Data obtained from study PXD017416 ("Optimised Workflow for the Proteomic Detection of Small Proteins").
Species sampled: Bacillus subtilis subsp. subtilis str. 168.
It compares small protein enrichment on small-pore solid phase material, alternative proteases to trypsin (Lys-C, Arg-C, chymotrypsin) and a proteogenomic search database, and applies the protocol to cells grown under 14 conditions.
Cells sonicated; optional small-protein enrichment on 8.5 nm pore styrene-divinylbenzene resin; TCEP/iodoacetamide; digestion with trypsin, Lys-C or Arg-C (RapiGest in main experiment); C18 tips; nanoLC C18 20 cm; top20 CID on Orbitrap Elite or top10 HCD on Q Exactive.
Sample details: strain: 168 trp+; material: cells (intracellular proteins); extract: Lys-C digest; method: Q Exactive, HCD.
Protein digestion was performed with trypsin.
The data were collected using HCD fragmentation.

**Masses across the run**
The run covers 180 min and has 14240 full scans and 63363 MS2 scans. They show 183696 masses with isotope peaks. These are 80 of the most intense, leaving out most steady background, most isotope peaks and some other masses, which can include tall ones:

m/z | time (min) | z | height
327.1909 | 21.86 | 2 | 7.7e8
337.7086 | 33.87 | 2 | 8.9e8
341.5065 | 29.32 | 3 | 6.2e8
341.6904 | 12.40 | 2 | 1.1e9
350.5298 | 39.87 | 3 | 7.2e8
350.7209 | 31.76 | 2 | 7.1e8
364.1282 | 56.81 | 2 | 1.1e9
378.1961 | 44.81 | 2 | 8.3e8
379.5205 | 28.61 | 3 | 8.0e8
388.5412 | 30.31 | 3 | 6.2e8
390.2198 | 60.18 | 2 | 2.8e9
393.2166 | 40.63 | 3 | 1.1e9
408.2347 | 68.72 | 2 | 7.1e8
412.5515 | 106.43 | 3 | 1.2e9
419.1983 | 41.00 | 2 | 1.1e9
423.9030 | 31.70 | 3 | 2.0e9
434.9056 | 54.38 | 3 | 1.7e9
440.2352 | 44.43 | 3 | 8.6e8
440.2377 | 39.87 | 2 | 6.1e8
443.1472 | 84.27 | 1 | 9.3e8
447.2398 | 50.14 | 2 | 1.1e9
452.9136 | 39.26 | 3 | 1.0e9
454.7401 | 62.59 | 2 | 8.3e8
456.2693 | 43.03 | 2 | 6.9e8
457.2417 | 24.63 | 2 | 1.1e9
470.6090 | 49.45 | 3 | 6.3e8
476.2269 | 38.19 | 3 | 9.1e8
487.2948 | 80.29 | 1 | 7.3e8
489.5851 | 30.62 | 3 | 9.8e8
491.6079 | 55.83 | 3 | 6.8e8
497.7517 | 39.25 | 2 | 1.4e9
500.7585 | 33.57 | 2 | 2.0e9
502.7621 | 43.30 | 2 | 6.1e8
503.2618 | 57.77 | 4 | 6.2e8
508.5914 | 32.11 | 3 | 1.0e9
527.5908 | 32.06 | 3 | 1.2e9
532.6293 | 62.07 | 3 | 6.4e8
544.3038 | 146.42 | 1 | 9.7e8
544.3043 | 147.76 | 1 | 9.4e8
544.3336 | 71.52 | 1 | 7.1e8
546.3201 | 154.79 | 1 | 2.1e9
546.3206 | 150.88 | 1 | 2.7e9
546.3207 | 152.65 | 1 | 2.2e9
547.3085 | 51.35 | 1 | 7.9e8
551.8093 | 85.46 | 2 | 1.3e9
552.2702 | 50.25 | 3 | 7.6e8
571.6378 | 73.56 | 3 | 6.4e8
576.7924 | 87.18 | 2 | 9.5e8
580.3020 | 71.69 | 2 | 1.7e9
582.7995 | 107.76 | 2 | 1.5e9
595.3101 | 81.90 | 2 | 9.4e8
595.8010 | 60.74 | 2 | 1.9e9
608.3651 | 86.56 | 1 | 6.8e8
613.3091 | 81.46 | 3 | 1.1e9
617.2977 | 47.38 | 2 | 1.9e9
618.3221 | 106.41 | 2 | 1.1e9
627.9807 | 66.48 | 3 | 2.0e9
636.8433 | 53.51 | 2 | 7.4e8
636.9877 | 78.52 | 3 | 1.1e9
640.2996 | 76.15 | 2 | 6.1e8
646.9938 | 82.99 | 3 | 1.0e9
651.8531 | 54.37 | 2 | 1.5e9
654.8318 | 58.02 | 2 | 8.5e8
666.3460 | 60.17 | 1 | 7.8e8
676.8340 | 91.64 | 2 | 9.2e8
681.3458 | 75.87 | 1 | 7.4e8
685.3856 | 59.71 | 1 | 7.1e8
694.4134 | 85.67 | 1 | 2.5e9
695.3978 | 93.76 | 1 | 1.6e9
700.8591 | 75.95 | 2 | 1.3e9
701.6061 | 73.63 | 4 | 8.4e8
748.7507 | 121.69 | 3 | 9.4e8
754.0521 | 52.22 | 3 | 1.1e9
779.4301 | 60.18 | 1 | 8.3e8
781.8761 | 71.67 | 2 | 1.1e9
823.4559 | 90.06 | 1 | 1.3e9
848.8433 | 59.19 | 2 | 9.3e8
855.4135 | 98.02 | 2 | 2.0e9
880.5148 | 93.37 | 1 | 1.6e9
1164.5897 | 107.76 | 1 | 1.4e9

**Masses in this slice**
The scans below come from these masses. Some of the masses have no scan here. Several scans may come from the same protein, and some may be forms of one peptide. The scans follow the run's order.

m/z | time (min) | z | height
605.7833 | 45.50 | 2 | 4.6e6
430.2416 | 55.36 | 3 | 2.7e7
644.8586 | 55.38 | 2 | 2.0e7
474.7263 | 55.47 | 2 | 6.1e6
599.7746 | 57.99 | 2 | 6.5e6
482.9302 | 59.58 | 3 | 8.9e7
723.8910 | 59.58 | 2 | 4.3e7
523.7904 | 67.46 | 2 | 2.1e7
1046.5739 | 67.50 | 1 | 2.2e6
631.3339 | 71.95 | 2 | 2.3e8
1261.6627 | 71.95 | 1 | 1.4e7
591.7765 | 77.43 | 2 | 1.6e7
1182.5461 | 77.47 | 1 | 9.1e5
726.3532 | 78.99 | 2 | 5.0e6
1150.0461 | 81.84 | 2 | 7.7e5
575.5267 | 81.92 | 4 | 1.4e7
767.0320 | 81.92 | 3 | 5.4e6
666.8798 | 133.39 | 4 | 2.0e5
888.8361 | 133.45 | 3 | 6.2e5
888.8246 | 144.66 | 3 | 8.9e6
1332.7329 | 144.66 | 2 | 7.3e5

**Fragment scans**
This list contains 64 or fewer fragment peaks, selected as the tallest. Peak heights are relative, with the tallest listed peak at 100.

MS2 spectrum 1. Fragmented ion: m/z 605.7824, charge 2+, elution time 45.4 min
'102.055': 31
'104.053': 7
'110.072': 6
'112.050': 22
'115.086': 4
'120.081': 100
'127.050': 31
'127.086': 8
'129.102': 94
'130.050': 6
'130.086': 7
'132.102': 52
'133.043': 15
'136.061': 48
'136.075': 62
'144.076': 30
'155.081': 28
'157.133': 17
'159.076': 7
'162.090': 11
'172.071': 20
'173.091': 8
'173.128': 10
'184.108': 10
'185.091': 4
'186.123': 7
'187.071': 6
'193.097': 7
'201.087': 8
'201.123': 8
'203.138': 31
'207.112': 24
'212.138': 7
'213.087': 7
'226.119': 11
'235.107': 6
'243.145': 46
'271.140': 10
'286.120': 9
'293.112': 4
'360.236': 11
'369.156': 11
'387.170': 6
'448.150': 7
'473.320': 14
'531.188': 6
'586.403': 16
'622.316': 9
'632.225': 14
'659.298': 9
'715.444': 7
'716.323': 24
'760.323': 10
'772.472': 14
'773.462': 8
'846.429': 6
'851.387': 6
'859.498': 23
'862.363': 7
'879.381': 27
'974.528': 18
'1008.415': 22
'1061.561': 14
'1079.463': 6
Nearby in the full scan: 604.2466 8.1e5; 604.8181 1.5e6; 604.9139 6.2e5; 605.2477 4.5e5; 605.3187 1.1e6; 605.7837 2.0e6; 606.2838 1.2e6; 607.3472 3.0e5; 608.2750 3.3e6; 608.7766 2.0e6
Ions assigned: y1 +I at 132.102, y2 +A at 203.138, b6 at 659.298, b7 +G at 716.323, b8 +Y at 879.381, b9 +E at 1008.415, b10 +A at 1079.463, b2-H2O at 212.138, b8-NH3 at 862.363, a8 at 851.387, immonium E at 102.055, immonium Y at 136.075
Suggested sequence: KTAENDGYEAI
Chance of being right: 99%

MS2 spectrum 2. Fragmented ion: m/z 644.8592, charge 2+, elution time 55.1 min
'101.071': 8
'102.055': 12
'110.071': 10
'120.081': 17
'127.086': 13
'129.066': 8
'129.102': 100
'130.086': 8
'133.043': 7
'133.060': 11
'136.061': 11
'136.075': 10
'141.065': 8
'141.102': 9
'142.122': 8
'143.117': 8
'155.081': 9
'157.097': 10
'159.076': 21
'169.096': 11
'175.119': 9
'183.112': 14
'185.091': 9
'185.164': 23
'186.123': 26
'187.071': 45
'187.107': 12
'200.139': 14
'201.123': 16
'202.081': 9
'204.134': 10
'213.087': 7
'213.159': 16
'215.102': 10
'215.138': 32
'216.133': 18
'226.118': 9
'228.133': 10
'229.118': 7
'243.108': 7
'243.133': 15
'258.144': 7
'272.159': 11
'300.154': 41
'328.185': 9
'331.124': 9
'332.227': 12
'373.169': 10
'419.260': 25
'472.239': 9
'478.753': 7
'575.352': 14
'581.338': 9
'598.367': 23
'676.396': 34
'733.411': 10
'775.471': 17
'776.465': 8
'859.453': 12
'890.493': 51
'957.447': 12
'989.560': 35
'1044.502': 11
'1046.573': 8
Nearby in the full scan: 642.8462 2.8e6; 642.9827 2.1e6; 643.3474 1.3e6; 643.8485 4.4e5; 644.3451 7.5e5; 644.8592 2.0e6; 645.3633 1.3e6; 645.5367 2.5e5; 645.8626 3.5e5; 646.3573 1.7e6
Ions assigned: y2 +GK at 204.134, y3 +K at 332.227, y4 +S at 419.260, y6 +GV at 575.352, y7 +T at 676.396, y8 +V at 775.471, y9 +D at 890.493, y10 +V at 989.560, b2 +GE at 187.071, b3 +I at 300.154, y1-H2O at 129.102, y1-NH3 at 130.086, y2-H2O at 186.123, y2-NH3 at 187.107, a2 at 159.076, a3 at 272.159, internal-VTG at 258.144, internal-IVD at 328.185, internal-DVTG at 373.169, immonium E at 102.055
Suggested sequence: GEIVDVTGVSKGK
Chance of being right: 99%

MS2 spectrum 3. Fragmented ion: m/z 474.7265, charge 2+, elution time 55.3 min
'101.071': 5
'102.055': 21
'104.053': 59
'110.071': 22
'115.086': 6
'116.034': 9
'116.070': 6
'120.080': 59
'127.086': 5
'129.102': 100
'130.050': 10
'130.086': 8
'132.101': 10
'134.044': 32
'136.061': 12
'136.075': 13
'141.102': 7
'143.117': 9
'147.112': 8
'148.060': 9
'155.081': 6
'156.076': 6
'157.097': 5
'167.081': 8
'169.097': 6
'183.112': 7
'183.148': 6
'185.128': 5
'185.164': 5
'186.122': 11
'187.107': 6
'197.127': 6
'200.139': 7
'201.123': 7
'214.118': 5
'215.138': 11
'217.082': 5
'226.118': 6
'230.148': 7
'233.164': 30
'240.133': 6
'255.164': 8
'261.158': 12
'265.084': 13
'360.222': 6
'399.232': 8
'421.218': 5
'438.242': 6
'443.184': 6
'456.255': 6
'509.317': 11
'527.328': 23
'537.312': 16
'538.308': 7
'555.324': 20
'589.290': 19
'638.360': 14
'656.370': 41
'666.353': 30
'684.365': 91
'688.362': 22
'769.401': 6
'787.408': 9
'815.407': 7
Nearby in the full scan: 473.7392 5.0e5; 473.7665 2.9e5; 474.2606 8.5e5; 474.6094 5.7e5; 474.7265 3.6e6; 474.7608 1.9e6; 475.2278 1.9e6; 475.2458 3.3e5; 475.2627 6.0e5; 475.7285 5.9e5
Ions assigned: y1 +D at 134.044, y2 +M at 265.084, b3 +ELR at 399.232, b4 +G at 456.255, b5 +V at 555.324, b6 +E at 684.365, b7 +M at 815.407, y1-H2O at 116.034, b4-H2O at 438.242, b5-H2O at 537.312, b6-H2O at 666.353, a1 at 102.055, a2 at 215.138, a5 at 527.328, a6 at 656.370, a7 at 787.408, immonium M at 104.053
Suggested sequence: ELRGVEMD
Chance of being right: 98%

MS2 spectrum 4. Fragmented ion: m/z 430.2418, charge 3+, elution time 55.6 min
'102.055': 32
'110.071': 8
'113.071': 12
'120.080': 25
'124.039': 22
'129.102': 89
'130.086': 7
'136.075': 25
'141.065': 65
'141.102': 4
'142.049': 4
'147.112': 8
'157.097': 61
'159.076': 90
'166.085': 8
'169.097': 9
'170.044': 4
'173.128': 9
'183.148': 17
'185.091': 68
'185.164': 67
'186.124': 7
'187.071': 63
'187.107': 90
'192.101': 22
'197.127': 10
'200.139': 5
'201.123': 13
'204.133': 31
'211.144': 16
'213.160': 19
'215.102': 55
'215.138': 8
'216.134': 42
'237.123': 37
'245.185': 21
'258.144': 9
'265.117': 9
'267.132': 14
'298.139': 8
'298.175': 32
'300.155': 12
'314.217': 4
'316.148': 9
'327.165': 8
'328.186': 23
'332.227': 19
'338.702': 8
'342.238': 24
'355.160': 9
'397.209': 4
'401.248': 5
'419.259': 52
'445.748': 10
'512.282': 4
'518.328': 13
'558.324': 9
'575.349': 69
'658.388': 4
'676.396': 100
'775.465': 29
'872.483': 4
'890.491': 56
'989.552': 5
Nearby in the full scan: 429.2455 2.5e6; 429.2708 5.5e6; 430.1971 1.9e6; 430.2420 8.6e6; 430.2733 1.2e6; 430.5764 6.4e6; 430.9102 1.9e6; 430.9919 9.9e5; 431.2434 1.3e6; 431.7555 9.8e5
Same neutral mass as scan 2, in a different charge state and at about the same time. Recurring here: scan 2's y2, y3, y4, y6, y7, y8, y9 and y10.
Ions assigned: y1 +K at 147.112, y2 +G at 204.133, y3 +K at 332.227, y4 +S at 419.259, y5 +V at 518.328, y6 +G at 575.349, y7 +T at 676.396, y7++ at 338.702, y8 +V at 775.465, y9 +D at 890.491, y9++ at 445.748, y10 +V at 989.552, b2 +GE at 187.071, b3 +I at 300.155, y1-H2O at 129.102, y1-NH3 at 130.086, y2-H2O at 186.124, y2-NH3 at 187.107, y3-H2O at 314.217, y4-H2O at 401.248, y6-NH3 at 558.324, y7-H2O at 658.388, y9-H2O at 872.483, a2 at 159.076, internal-GV at 157.097, internal-VT-CO at 173.128, internal-IV-CO at 185.164, internal-VT at 201.123, internal-IV at 213.160, internal-VD at 215.102, internal-SK at 216.134, internal-VTG at 258.144, internal-DVT-H2O at 298.139, internal-DVT at 316.148, internal-IVD at 328.186, immonium E at 102.055
Suggested sequence: GEIVDVTGVSKGK
Chance of being right: 99%

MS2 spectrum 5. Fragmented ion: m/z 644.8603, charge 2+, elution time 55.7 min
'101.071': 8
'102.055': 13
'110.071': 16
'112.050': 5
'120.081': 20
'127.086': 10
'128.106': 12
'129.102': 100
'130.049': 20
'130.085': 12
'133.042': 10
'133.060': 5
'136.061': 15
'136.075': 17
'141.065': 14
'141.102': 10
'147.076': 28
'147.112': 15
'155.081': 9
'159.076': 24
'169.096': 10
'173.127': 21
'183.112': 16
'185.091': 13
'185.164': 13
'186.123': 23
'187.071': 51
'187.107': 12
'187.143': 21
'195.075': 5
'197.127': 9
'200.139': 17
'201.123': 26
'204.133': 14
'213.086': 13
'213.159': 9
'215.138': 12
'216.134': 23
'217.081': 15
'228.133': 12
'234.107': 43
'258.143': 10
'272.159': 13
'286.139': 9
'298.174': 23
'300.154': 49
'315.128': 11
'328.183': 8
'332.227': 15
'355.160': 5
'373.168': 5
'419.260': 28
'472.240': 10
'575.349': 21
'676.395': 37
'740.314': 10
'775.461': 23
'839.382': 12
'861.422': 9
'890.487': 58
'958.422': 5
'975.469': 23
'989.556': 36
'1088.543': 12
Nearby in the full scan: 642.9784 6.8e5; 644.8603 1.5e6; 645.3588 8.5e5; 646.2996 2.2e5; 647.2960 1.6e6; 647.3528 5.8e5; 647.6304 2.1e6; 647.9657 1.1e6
The same precursor as scan 2. Shared peaks include scan 2's y2, y3, y4, y6, y7, y8, y9 and y10.
Ions assigned: y1 +K at 147.112, y2 +G at 204.133, y3 +K at 332.227, y4 +S at 419.260, y6 +GV at 575.349, y7 +T at 676.395, y8 +V at 775.461, y9 +D at 890.487, y10 +V at 989.556, b2 +GE at 187.071, b3 +I at 300.154, y1-H2O at 129.102, y1-NH3 at 130.085, y2-H2O at 186.123, y2-NH3 at 187.107, a2 at 159.076, a3 at 272.159, internal-VTG at 258.143, internal-IVD at 328.183, internal-DVTG at 373.168, immonium E at 102.055
Suggested sequence: GEIVDVTGVSKGK
Chance of being right: 99%

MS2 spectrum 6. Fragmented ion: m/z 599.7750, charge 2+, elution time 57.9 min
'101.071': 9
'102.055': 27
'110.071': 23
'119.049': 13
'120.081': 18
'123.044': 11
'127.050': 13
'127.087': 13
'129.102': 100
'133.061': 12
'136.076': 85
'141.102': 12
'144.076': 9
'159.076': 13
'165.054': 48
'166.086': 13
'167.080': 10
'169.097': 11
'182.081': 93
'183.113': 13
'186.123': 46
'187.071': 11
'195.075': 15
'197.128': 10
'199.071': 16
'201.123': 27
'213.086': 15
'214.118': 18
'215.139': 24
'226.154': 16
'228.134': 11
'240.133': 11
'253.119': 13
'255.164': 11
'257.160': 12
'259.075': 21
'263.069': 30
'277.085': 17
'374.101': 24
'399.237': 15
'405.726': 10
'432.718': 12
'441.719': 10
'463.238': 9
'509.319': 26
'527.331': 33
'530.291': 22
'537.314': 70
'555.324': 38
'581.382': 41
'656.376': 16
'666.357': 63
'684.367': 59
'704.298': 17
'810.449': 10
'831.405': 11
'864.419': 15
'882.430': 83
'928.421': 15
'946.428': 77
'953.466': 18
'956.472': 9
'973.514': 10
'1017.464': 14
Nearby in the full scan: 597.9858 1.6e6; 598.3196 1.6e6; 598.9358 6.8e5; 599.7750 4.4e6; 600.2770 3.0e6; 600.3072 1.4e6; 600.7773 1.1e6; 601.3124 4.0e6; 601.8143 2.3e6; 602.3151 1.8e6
Compared with scan 3, the neutral mass is about 250.10 Da heavier. The peaks in common include that scan's b3, b5 and b6.
Ions assigned: y1 +Y at 182.081, y2 +A at 253.119, b3 +ELR at 399.237, b5 +GV at 555.324, b6 +E at 684.367, b7 +M[Oxidation] at 831.405, b8 +D at 946.428, b9 +A at 1017.464, b5-H2O at 537.314, b6-H2O at 666.357, b8-CH4SO at 882.430, b8-H2O at 928.421, b9-CH4SO at 953.466, a1 at 102.055, a2 at 215.139, a5 at 527.331, a6 at 656.376, immonium Y at 136.076
Suggested sequence: ELRGVEM[Oxidation]DAY
Chance of being right: 99%

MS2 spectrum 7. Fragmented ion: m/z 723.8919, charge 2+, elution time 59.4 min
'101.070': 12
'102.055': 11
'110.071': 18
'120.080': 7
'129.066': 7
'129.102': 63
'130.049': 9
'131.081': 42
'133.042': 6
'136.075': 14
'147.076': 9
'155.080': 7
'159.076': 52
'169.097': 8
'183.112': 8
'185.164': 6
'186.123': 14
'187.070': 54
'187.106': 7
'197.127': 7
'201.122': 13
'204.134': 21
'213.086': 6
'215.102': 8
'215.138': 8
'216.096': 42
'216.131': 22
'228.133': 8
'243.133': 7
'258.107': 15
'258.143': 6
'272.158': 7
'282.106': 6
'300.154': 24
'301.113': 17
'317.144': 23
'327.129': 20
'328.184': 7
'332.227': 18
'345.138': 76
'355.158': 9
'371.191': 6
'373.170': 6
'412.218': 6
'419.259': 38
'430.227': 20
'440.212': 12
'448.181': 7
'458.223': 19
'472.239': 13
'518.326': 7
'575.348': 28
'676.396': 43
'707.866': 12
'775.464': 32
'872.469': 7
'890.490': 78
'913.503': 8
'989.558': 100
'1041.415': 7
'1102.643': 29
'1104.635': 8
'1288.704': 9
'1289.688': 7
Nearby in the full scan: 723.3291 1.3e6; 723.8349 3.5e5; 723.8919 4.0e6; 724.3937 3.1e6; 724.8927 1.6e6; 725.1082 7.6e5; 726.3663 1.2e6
Against scan 5, this peptide measures about 158.06 Da heavier. Shared peaks include scan 5's y2, y3, y4, y6, y7, y8, y9 and y10. Moved by the same mass: that scan's b2 to 345.138 (b4 here), b3 to 458.223 (b5 here).
Ions assigned: y2 +GK at 204.134, y3 +K at 332.227, y4 +S at 419.259, y5 +V at 518.326, y6 +G at 575.348, y7 +T at 676.396, y8 +V at 775.464, y9 +D at 890.490, y10 +V at 989.558, y11 +I at 1102.643, y13 +GE at 1288.704, b2 +SA at 159.076, b3 +G at 216.096, b4 +E at 345.138, b5 +I at 458.223, y1-H2O at 129.102, y2-H2O at 186.123, y2-NH3 at 187.106, b4-H2O at 327.129, b5-H2O at 440.212, a2 at 131.081, a4 at 317.144, a5 at 430.227, internal-AG-CO at 101.070, internal-AG at 129.066, internal-VT-H2O at 183.112, internal-GE at 187.070, internal-VT at 201.122, internal-VD at 215.102, internal-EI-CO at 215.138, internal-EI at 243.133, internal-AGE at 258.107, internal-VTG at 258.143, internal-GEI at 300.154, internal-IVD at 328.184, internal-AGEI at 371.191, internal-DVTG at 373.170, immonium E at 102.055
Suggested sequence: SAGEIVDVTGVSKGK
Chance of being right: 99%

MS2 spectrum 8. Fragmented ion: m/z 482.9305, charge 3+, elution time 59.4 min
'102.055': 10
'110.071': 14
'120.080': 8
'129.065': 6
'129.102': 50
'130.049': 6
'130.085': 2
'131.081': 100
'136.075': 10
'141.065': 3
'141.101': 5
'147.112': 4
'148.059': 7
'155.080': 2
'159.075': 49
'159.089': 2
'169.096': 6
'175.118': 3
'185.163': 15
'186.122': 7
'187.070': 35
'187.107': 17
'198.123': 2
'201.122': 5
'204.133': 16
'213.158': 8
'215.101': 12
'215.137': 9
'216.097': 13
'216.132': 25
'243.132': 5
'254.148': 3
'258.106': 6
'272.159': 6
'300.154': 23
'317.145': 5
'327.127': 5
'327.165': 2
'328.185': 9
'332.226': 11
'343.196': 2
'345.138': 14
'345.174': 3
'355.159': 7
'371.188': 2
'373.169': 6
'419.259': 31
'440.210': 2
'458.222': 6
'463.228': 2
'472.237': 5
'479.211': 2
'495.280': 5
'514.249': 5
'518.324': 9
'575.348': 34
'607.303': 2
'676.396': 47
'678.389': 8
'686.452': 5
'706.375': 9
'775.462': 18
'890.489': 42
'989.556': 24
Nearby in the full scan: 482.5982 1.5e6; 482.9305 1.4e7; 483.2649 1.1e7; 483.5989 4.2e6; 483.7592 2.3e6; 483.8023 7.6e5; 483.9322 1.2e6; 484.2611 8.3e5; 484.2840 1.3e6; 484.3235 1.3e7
The same neutral mass as scan 7, in a different charge state and at about the same time. Recurring here: that scan's y3, y4, y5, y6, y7, y8, y9 and y10.
Ions assigned: y1 +K at 147.112, y2 +G at 204.133, y3 +K at 332.226, y4 +S at 419.259, y5 +V at 518.324, y6 +G at 575.348, y7 +T at 676.396, y8 +V at 775.462, y9 +D at 890.489, y10 +V at 989.556, y10++ at 495.280, b2 +SA at 159.075, b3 +G at 216.097, b4 +E at 345.138, b5 +I at 458.222, y1-H2O at 129.102, y1-NH3 at 130.085, y2-H2O at 186.122, y2-NH3 at 187.107, b2-H2O at 141.065, b4-H2O at 327.127, b5-H2O at 440.210, a2 at 131.081, a4 at 317.145, internal-AG at 129.065, internal-IV-CO at 185.163, internal-GE at 187.070, internal-SK-H2O at 198.123, internal-VT at 201.122, internal-IV at 213.158, internal-VD at 215.101, internal-EI-CO at 215.137, internal-SK at 216.132, internal-EI at 243.132, internal-AGE at 258.106, internal-GEI at 300.154, internal-IVD at 328.185, internal-TGVS at 345.174, internal-AGEI at 371.188, internal-DVTG at 373.169, immonium E at 102.055
Suggested sequence: SAGEIVDVTGVSKGK
Chance of being right: 99%

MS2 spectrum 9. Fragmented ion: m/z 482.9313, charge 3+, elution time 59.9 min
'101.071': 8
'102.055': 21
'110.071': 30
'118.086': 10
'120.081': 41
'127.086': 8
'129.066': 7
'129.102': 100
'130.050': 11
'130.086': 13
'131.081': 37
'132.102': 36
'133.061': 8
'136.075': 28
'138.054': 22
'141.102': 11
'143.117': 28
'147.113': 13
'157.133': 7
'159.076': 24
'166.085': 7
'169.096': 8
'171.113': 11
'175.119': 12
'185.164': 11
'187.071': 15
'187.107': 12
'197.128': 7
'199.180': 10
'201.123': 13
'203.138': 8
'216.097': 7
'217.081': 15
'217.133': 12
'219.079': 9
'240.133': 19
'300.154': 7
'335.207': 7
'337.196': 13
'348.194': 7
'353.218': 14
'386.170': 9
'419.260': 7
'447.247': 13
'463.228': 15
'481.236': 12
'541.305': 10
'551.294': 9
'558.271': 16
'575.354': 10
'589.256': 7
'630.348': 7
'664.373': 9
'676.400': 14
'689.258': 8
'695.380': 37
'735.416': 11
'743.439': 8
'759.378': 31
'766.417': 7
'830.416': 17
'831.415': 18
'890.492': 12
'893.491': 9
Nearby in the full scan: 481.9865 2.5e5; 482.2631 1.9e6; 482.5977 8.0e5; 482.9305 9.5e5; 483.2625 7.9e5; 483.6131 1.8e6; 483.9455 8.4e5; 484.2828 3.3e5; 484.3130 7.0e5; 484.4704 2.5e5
Same precursor as scan 8. Shared peaks include that scan's b2, b3, y1, y4, y6, y7 and y9.
Ions assigned: y1 +K at 147.113, y4 +SKG at 419.260, y6 +GV at 575.354, y7 +T at 676.400, y9 +DV at 890.492, b2 +SA at 159.076, b3 +G at 216.097, y1-H2O at 129.102, y1-NH3 at 130.086, y2-NH3 at 187.107, a2 at 131.081, immonium E at 102.055
Suggested sequence: SAGEIVDVTGVSKGK
Chance of being right: 95%

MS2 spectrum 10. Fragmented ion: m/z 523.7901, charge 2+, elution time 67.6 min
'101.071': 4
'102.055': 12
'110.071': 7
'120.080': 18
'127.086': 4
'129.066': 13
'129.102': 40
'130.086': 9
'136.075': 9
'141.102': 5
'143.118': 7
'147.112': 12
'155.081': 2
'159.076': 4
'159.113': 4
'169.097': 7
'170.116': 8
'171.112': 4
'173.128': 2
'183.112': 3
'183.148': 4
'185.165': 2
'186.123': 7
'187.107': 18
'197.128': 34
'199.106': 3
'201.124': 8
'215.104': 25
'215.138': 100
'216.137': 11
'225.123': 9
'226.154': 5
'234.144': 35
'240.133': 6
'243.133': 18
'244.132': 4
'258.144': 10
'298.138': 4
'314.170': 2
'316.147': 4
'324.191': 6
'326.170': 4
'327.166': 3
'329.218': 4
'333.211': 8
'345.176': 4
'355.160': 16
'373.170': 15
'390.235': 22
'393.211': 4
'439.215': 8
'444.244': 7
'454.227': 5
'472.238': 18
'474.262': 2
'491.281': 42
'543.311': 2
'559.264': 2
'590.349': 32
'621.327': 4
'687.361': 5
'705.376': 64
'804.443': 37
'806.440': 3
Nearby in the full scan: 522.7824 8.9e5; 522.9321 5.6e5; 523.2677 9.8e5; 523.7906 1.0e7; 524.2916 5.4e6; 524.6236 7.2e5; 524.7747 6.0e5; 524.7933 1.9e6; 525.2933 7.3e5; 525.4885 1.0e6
Ions assigned: y1 +K at 147.112, y2 +S at 234.144, y3 +V at 333.211, y4 +G at 390.235, y5 +T at 491.281, y6 +V at 590.349, y7 +D at 705.376, y8 +V at 804.443, b2 +EI at 243.133, y1-H2O at 129.102, y1-NH3 at 130.086, y7-H2O at 687.361, b2-H2O at 225.123, b3-H2O at 324.191, b4-H2O at 439.215, a1 at 102.055, a2 at 215.138, internal-TG at 159.076, internal-VS-CO at 159.113, internal-VS-H2O at 169.097, internal-VT-CO at 173.128, internal-VT-H2O at 183.112, internal-VS at 187.107, internal-VT at 201.124, internal-VD at 215.104, internal-VTG-H2O at 240.133, internal-VTG at 258.144, internal-DVT-H2O at 298.138, internal-VDV at 314.170, internal-DVT at 316.147, internal-TGVS at 345.176, internal-DVTG at 373.170
Suggested sequence: EIVDVTGVSK
Chance of being right: 99%

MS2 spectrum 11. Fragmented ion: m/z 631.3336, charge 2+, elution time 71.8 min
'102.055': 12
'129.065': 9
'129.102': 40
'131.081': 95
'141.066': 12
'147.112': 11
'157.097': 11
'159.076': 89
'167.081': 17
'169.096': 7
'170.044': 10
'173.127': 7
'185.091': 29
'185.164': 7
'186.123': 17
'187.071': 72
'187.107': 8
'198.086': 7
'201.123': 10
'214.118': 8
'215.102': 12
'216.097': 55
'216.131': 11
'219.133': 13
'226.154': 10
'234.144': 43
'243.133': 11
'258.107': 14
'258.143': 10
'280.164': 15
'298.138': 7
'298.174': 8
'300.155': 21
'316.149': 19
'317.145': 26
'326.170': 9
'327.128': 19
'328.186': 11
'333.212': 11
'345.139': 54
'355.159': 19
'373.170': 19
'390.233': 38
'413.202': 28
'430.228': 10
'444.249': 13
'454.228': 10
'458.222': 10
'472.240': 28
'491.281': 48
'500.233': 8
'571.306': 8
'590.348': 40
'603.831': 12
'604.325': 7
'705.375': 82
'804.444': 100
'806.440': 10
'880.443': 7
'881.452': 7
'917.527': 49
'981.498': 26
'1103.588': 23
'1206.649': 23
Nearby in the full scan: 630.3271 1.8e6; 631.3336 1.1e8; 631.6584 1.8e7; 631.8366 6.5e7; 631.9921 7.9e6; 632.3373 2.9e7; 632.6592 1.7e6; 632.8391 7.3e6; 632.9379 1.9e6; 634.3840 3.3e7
Compared with scan 7, the neutral mass is about 185.12 Da lighter. Shared peaks include scan 7's b2, b3, b4 and b5. Moved by the same mass: that scan's y3 to 147.112 (y1 here), y4 to 234.144 (y2 here), y5 to 333.212 (y3 here), y6 to 390.233 (y4 here), y7 to 491.281 (y5 here).
Ions assigned: y1 +K at 147.112, y2 +S at 234.144, y3 +V at 333.212, y4 +G at 390.233, y5 +T at 491.281, y6 +V at 590.348, y7 +D at 705.375, y8 +V at 804.444, y9 +I at 917.527, y11 +GE at 1103.588, b2 +SA at 159.076, b3 +G at 216.097, b4 +E at 345.139, b5 +I at 458.222, y1-H2O at 129.102, y2-H2O at 216.131, b2-H2O at 141.066, b3-H2O at 198.086, b4-H2O at 327.128, a2 at 131.081, a4 at 317.145, a5 at 430.228, internal-AG at 129.065, internal-GV at 157.097, internal-VS-H2O at 169.096, internal-VT-CO at 173.127, internal-GE at 187.071, internal-VS at 187.107, internal-VT at 201.123, internal-VD at 215.102, internal-EI at 243.133, internal-AGE at 258.107, internal-VTG at 258.143, internal-DVT-H2O at 298.138, internal-GEI at 300.155, internal-DVT at 316.149, internal-IVD at 328.186, internal-DVTG at 373.170, immonium E at 102.055
Suggested sequence: SAGEIVDVTGVSK
Chance of being right: 99%

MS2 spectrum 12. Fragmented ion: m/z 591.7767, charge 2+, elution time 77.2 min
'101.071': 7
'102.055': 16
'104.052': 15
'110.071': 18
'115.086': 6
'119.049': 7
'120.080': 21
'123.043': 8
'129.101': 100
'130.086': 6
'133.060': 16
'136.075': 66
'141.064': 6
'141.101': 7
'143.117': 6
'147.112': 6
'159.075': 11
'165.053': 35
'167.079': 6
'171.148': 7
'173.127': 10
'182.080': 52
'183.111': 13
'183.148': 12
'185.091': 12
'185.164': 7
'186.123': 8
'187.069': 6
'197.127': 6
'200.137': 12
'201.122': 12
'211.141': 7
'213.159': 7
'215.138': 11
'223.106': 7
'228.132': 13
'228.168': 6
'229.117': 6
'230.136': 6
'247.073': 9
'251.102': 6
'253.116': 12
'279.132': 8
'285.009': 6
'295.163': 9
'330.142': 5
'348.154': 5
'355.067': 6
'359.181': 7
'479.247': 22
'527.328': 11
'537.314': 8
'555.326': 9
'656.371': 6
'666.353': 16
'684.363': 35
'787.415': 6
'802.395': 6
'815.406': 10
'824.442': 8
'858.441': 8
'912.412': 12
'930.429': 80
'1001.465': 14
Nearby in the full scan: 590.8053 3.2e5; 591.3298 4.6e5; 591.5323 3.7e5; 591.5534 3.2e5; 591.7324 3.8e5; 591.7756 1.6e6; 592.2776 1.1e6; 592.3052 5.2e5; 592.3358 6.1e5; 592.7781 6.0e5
Against scan 6, this peptide measures about 16.00 Da lighter. Shared peaks include scan 6's b5, b6, y1 and y2. Moved by the same mass: scan 6's b7 to 815.406, b8 to 930.429, b9 to 1001.465.
Ions assigned: y1 +Y at 182.080, y2 +A at 253.116, b5 at 555.326, b6 +E at 684.363, b7 +M at 815.406, b8 +D at 930.429, b9 +A at 1001.465, b5-H2O at 537.314, b6-H2O at 666.353, b8-H2O at 912.412, a1 at 102.055, a2 at 215.138, a5 at 527.328, a6 at 656.371, immonium M at 104.052, immonium Y at 136.075
Suggested sequence: ELRGVEMDAY
Chance of being right: 99%

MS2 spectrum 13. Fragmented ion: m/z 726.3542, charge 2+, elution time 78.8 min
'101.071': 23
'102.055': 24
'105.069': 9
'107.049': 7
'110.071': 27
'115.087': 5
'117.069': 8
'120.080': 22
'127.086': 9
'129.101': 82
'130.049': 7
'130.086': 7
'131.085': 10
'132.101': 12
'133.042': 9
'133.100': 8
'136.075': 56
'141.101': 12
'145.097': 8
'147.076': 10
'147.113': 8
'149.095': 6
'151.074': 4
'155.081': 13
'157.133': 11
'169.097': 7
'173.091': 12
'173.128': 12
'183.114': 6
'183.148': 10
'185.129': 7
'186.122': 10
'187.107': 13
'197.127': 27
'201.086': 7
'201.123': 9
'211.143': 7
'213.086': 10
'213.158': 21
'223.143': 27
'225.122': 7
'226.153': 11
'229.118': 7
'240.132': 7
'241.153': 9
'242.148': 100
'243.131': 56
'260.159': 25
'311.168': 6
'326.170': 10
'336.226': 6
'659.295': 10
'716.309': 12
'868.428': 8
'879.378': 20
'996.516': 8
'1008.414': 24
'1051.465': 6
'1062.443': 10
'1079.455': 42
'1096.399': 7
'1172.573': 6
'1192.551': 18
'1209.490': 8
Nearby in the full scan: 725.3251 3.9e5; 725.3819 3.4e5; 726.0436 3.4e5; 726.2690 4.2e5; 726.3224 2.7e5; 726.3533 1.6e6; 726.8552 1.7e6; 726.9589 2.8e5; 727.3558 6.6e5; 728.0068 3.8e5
Compared with scan 1, the neutral mass is about 241.14 Da heavier. Recurring here: that scan's b6, b7, b8, b9, b10 and y1.
Ions assigned: y1 +L at 132.101, y2 +Q at 260.159, b6 at 659.295, b7 +G at 716.309, b8 +Y at 879.378, b9 +E at 1008.414, b10 +A at 1079.455, y2-H2O at 242.148, y2-NH3 at 243.131, a10 at 1051.465, immonium Q at 101.071, immonium E at 102.055, immonium Y at 136.075
Suggested sequence: KTAENDGYEAIQL
Chance of being right: 99%

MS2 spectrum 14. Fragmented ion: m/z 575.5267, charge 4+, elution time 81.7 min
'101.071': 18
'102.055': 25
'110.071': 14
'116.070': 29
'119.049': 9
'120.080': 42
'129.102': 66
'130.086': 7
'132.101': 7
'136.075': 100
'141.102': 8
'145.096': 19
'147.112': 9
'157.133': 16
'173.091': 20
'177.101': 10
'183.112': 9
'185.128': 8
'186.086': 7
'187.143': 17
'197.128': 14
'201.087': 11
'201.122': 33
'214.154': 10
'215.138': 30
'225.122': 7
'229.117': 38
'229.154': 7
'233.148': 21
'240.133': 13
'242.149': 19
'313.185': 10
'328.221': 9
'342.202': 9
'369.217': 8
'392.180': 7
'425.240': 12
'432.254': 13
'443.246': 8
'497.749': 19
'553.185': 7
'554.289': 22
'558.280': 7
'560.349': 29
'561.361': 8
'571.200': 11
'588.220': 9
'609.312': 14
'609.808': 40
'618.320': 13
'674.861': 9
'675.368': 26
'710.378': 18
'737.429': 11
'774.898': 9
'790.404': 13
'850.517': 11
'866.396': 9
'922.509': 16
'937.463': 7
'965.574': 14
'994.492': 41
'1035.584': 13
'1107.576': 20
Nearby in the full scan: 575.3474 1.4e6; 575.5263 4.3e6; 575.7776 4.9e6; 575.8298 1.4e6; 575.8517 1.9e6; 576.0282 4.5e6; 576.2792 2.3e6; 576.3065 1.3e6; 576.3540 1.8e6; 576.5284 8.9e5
Ions assigned: y1 +K at 147.112, y3 +RE at 432.254, y4 +K at 560.349, y5 +D at 675.368, y6 +D at 790.404, y7 +F at 937.463, y8 +G at 994.492, y8++ at 497.749, y9 +L at 1107.576, y9++ at 554.289, y10++ +Q at 618.320, y11++ +I at 674.861, y12++ +A at 710.378, y13++ +E at 774.898, b2 +TA at 173.091, b6 at 588.220, y1-H2O at 129.102, y1-NH3 at 130.086, y10-H2O++ at 609.312, y10-NH3++ at 609.808, b6-NH3 at 571.200, a2 at 145.096, internal-AI-CO at 157.133, internal-AI at 185.128, internal-AE at 201.087, internal-IQ-CO at 214.154, internal-IQ at 242.149, internal-AIQ at 313.185, immonium Q at 101.071, immonium E at 102.055, immonium F at 120.080, immonium Y at 136.075
Suggested sequence: TAENDGYEAIQLGFDDKREK
Chance of being right: 99%

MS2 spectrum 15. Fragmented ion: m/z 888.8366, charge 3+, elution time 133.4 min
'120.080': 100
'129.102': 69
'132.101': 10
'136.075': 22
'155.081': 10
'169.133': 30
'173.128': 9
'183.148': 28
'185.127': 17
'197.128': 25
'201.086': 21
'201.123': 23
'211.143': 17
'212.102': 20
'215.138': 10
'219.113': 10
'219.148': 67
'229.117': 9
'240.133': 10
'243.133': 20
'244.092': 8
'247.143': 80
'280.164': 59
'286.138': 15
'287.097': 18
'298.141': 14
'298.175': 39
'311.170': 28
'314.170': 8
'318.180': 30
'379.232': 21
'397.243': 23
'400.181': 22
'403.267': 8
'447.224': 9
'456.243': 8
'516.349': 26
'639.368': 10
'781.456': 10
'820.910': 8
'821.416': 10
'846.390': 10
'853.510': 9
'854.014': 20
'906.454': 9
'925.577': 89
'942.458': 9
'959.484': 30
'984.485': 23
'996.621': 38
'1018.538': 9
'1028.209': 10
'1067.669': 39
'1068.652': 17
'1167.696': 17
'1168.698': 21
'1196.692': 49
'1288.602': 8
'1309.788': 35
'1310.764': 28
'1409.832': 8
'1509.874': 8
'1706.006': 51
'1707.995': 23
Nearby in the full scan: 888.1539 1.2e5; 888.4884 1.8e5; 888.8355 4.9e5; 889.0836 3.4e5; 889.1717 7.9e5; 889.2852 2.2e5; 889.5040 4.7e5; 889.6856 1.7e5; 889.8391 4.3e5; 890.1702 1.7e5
Ions assigned: y3 +QKK at 403.267, y4 +L at 516.349, y8 at 925.577, y9 +A at 996.621, y10 +A at 1067.669, y11 +E at 1196.692, y12 +I at 1309.788, y14 +TV at 1509.874, y16 +PV at 1706.006, y16++ at 853.510, b2 +VF at 247.143, b3 +A at 318.180, b4 +E at 447.224, b8 at 846.390, b9 +I at 959.484, y1-H2O at 129.102, b9-NH3 at 942.458, a2 at 219.148, internal-PV-CO at 169.133, internal-VT-CO at 173.128, internal-IP-CO at 183.148, internal-PV at 197.128, internal-AE at 201.086, internal-VT at 201.123, internal-IP at 211.143, internal-PN at 212.102, internal-IE-CO at 215.138, internal-FA at 219.113, internal-DL at 229.117, internal-AAP at 240.133, internal-IE at 243.133, internal-EN at 244.092, internal-PVT-H2O at 280.164, internal-GDL at 286.138, internal-NGD at 287.097, internal-PVT at 298.175, internal-PNV at 311.170, internal-IEA at 314.170, internal-PVTV at 397.243, internal-NGDL at 400.181, internal-PVTVIE at 639.368, immonium F at 120.080
Suggested sequence: VFAENGDLIPVTVIEAAPNVVLQKK
Chance of being right: 99%

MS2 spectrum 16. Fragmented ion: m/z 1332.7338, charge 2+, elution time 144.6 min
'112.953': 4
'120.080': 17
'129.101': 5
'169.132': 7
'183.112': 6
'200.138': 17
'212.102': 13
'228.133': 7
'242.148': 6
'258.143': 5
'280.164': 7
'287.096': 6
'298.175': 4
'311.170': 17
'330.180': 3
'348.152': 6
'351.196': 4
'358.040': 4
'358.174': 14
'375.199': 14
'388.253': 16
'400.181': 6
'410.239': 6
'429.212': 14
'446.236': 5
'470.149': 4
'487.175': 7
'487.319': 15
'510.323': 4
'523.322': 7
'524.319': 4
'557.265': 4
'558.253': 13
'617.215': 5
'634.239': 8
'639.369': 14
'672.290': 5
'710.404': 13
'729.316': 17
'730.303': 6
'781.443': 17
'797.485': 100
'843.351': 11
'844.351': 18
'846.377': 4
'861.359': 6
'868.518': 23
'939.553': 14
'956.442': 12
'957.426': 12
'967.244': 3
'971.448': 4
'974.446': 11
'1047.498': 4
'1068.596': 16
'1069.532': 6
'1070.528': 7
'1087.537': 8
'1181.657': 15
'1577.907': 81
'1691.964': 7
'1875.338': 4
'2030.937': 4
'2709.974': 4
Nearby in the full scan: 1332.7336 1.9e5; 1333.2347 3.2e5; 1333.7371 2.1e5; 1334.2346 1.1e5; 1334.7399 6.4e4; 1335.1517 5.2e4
Ions assigned: y3 +LQK at 388.253, y4 +V at 487.319, y7 +PNV at 797.485, y8 +A at 868.518, y9 +A at 939.553, y10 +E at 1068.596, y15 at 1577.907, b2 +QV at 228.133, b3 +F at 375.199, b4 +A at 446.236, b8 at 861.359, b9 +L at 974.446, b10 +I at 1087.537, y1-H2O at 129.101, y2-NH3 at 258.143, b3-NH3 at 358.174, b4-NH3 at 429.212, b5-H2O at 557.265, b5-NH3 at 558.253, b6-NH3 at 672.290, b7-NH3 at 729.316, b8-H2O at 843.351, b8-NH3 at 844.351, b9-H2O at 956.442, b9-NH3 at 957.426, b10-H2O at 1069.532, a2 at 200.138, internal-PN at 212.102, internal-LQ at 242.148, internal-PVT-H2O at 280.164, internal-NGD at 287.096, internal-PVT at 298.175, internal-PNV at 311.170, internal-FAE at 348.152, internal-NGDL at 400.181, internal-PNVV at 410.239, internal-PVTVI at 510.323, internal-PNVVL at 523.322, internal-PVTVIE at 639.369, immonium F at 120.080, b10-H2O isotope at 1070.528
Suggested sequence: QVFAENGDLIPVTVIEAAPNVVLQK
Chance of being right: 99%

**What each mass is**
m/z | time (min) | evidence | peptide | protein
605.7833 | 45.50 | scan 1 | KTAENDGYEAI | rplC
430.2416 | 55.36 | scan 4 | GEIVDVTGVSKGK | rplC
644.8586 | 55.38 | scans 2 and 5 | GEIVDVTGVSKGK | rplC
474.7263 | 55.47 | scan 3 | ELRGVEMD | rplC
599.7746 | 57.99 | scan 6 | ELRGVEM[Oxidation]DAY | rplC
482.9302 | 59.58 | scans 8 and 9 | SAGEIVDVTGVSKGK | rplC
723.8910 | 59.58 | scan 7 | SAGEIVDVTGVSKGK | rplC
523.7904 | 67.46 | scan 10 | EIVDVTGVSK | rplC
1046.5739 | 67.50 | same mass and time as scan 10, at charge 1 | EIVDVTGVSK | rplC
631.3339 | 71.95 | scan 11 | SAGEIVDVTGVSK | rplC
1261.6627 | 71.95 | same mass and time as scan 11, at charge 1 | SAGEIVDVTGVSK | rplC
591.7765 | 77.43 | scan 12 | ELRGVEMDAY | rplC
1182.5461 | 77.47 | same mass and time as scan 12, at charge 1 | ELRGVEMDAY | rplC
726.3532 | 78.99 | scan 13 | KTAENDGYEAIQL | rplC
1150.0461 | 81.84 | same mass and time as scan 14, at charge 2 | TAENDGYEAIQLGFDDKREK | rplC
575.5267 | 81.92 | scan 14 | TAENDGYEAIQLGFDDKREK | rplC
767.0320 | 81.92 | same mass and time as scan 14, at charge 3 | TAENDGYEAIQLGFDDKREK | rplC
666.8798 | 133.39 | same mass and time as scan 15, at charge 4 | VFAENGDLIPVTVIEAAPNVVLQKK | rplC
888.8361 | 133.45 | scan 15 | VFAENGDLIPVTVIEAAPNVVLQKK | rplC
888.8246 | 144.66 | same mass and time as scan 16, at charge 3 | QVFAENGDLIPVTVIEAAPNVVLQK | rplC
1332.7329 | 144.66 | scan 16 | QVFAENGDLIPVTVIEAAPNVVLQK | rplC

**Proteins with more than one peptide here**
- Scans 1, 2, 3, 4, 5, 6, 7, 8, 9, 10, 11, 12, 13, 14, 15 and 16: 11 peptides of Large ribosomal subunit protein uL3 (rplC, P42920). These scans cover residues 14-59, 82-91 and 103-117 of its 209 residues.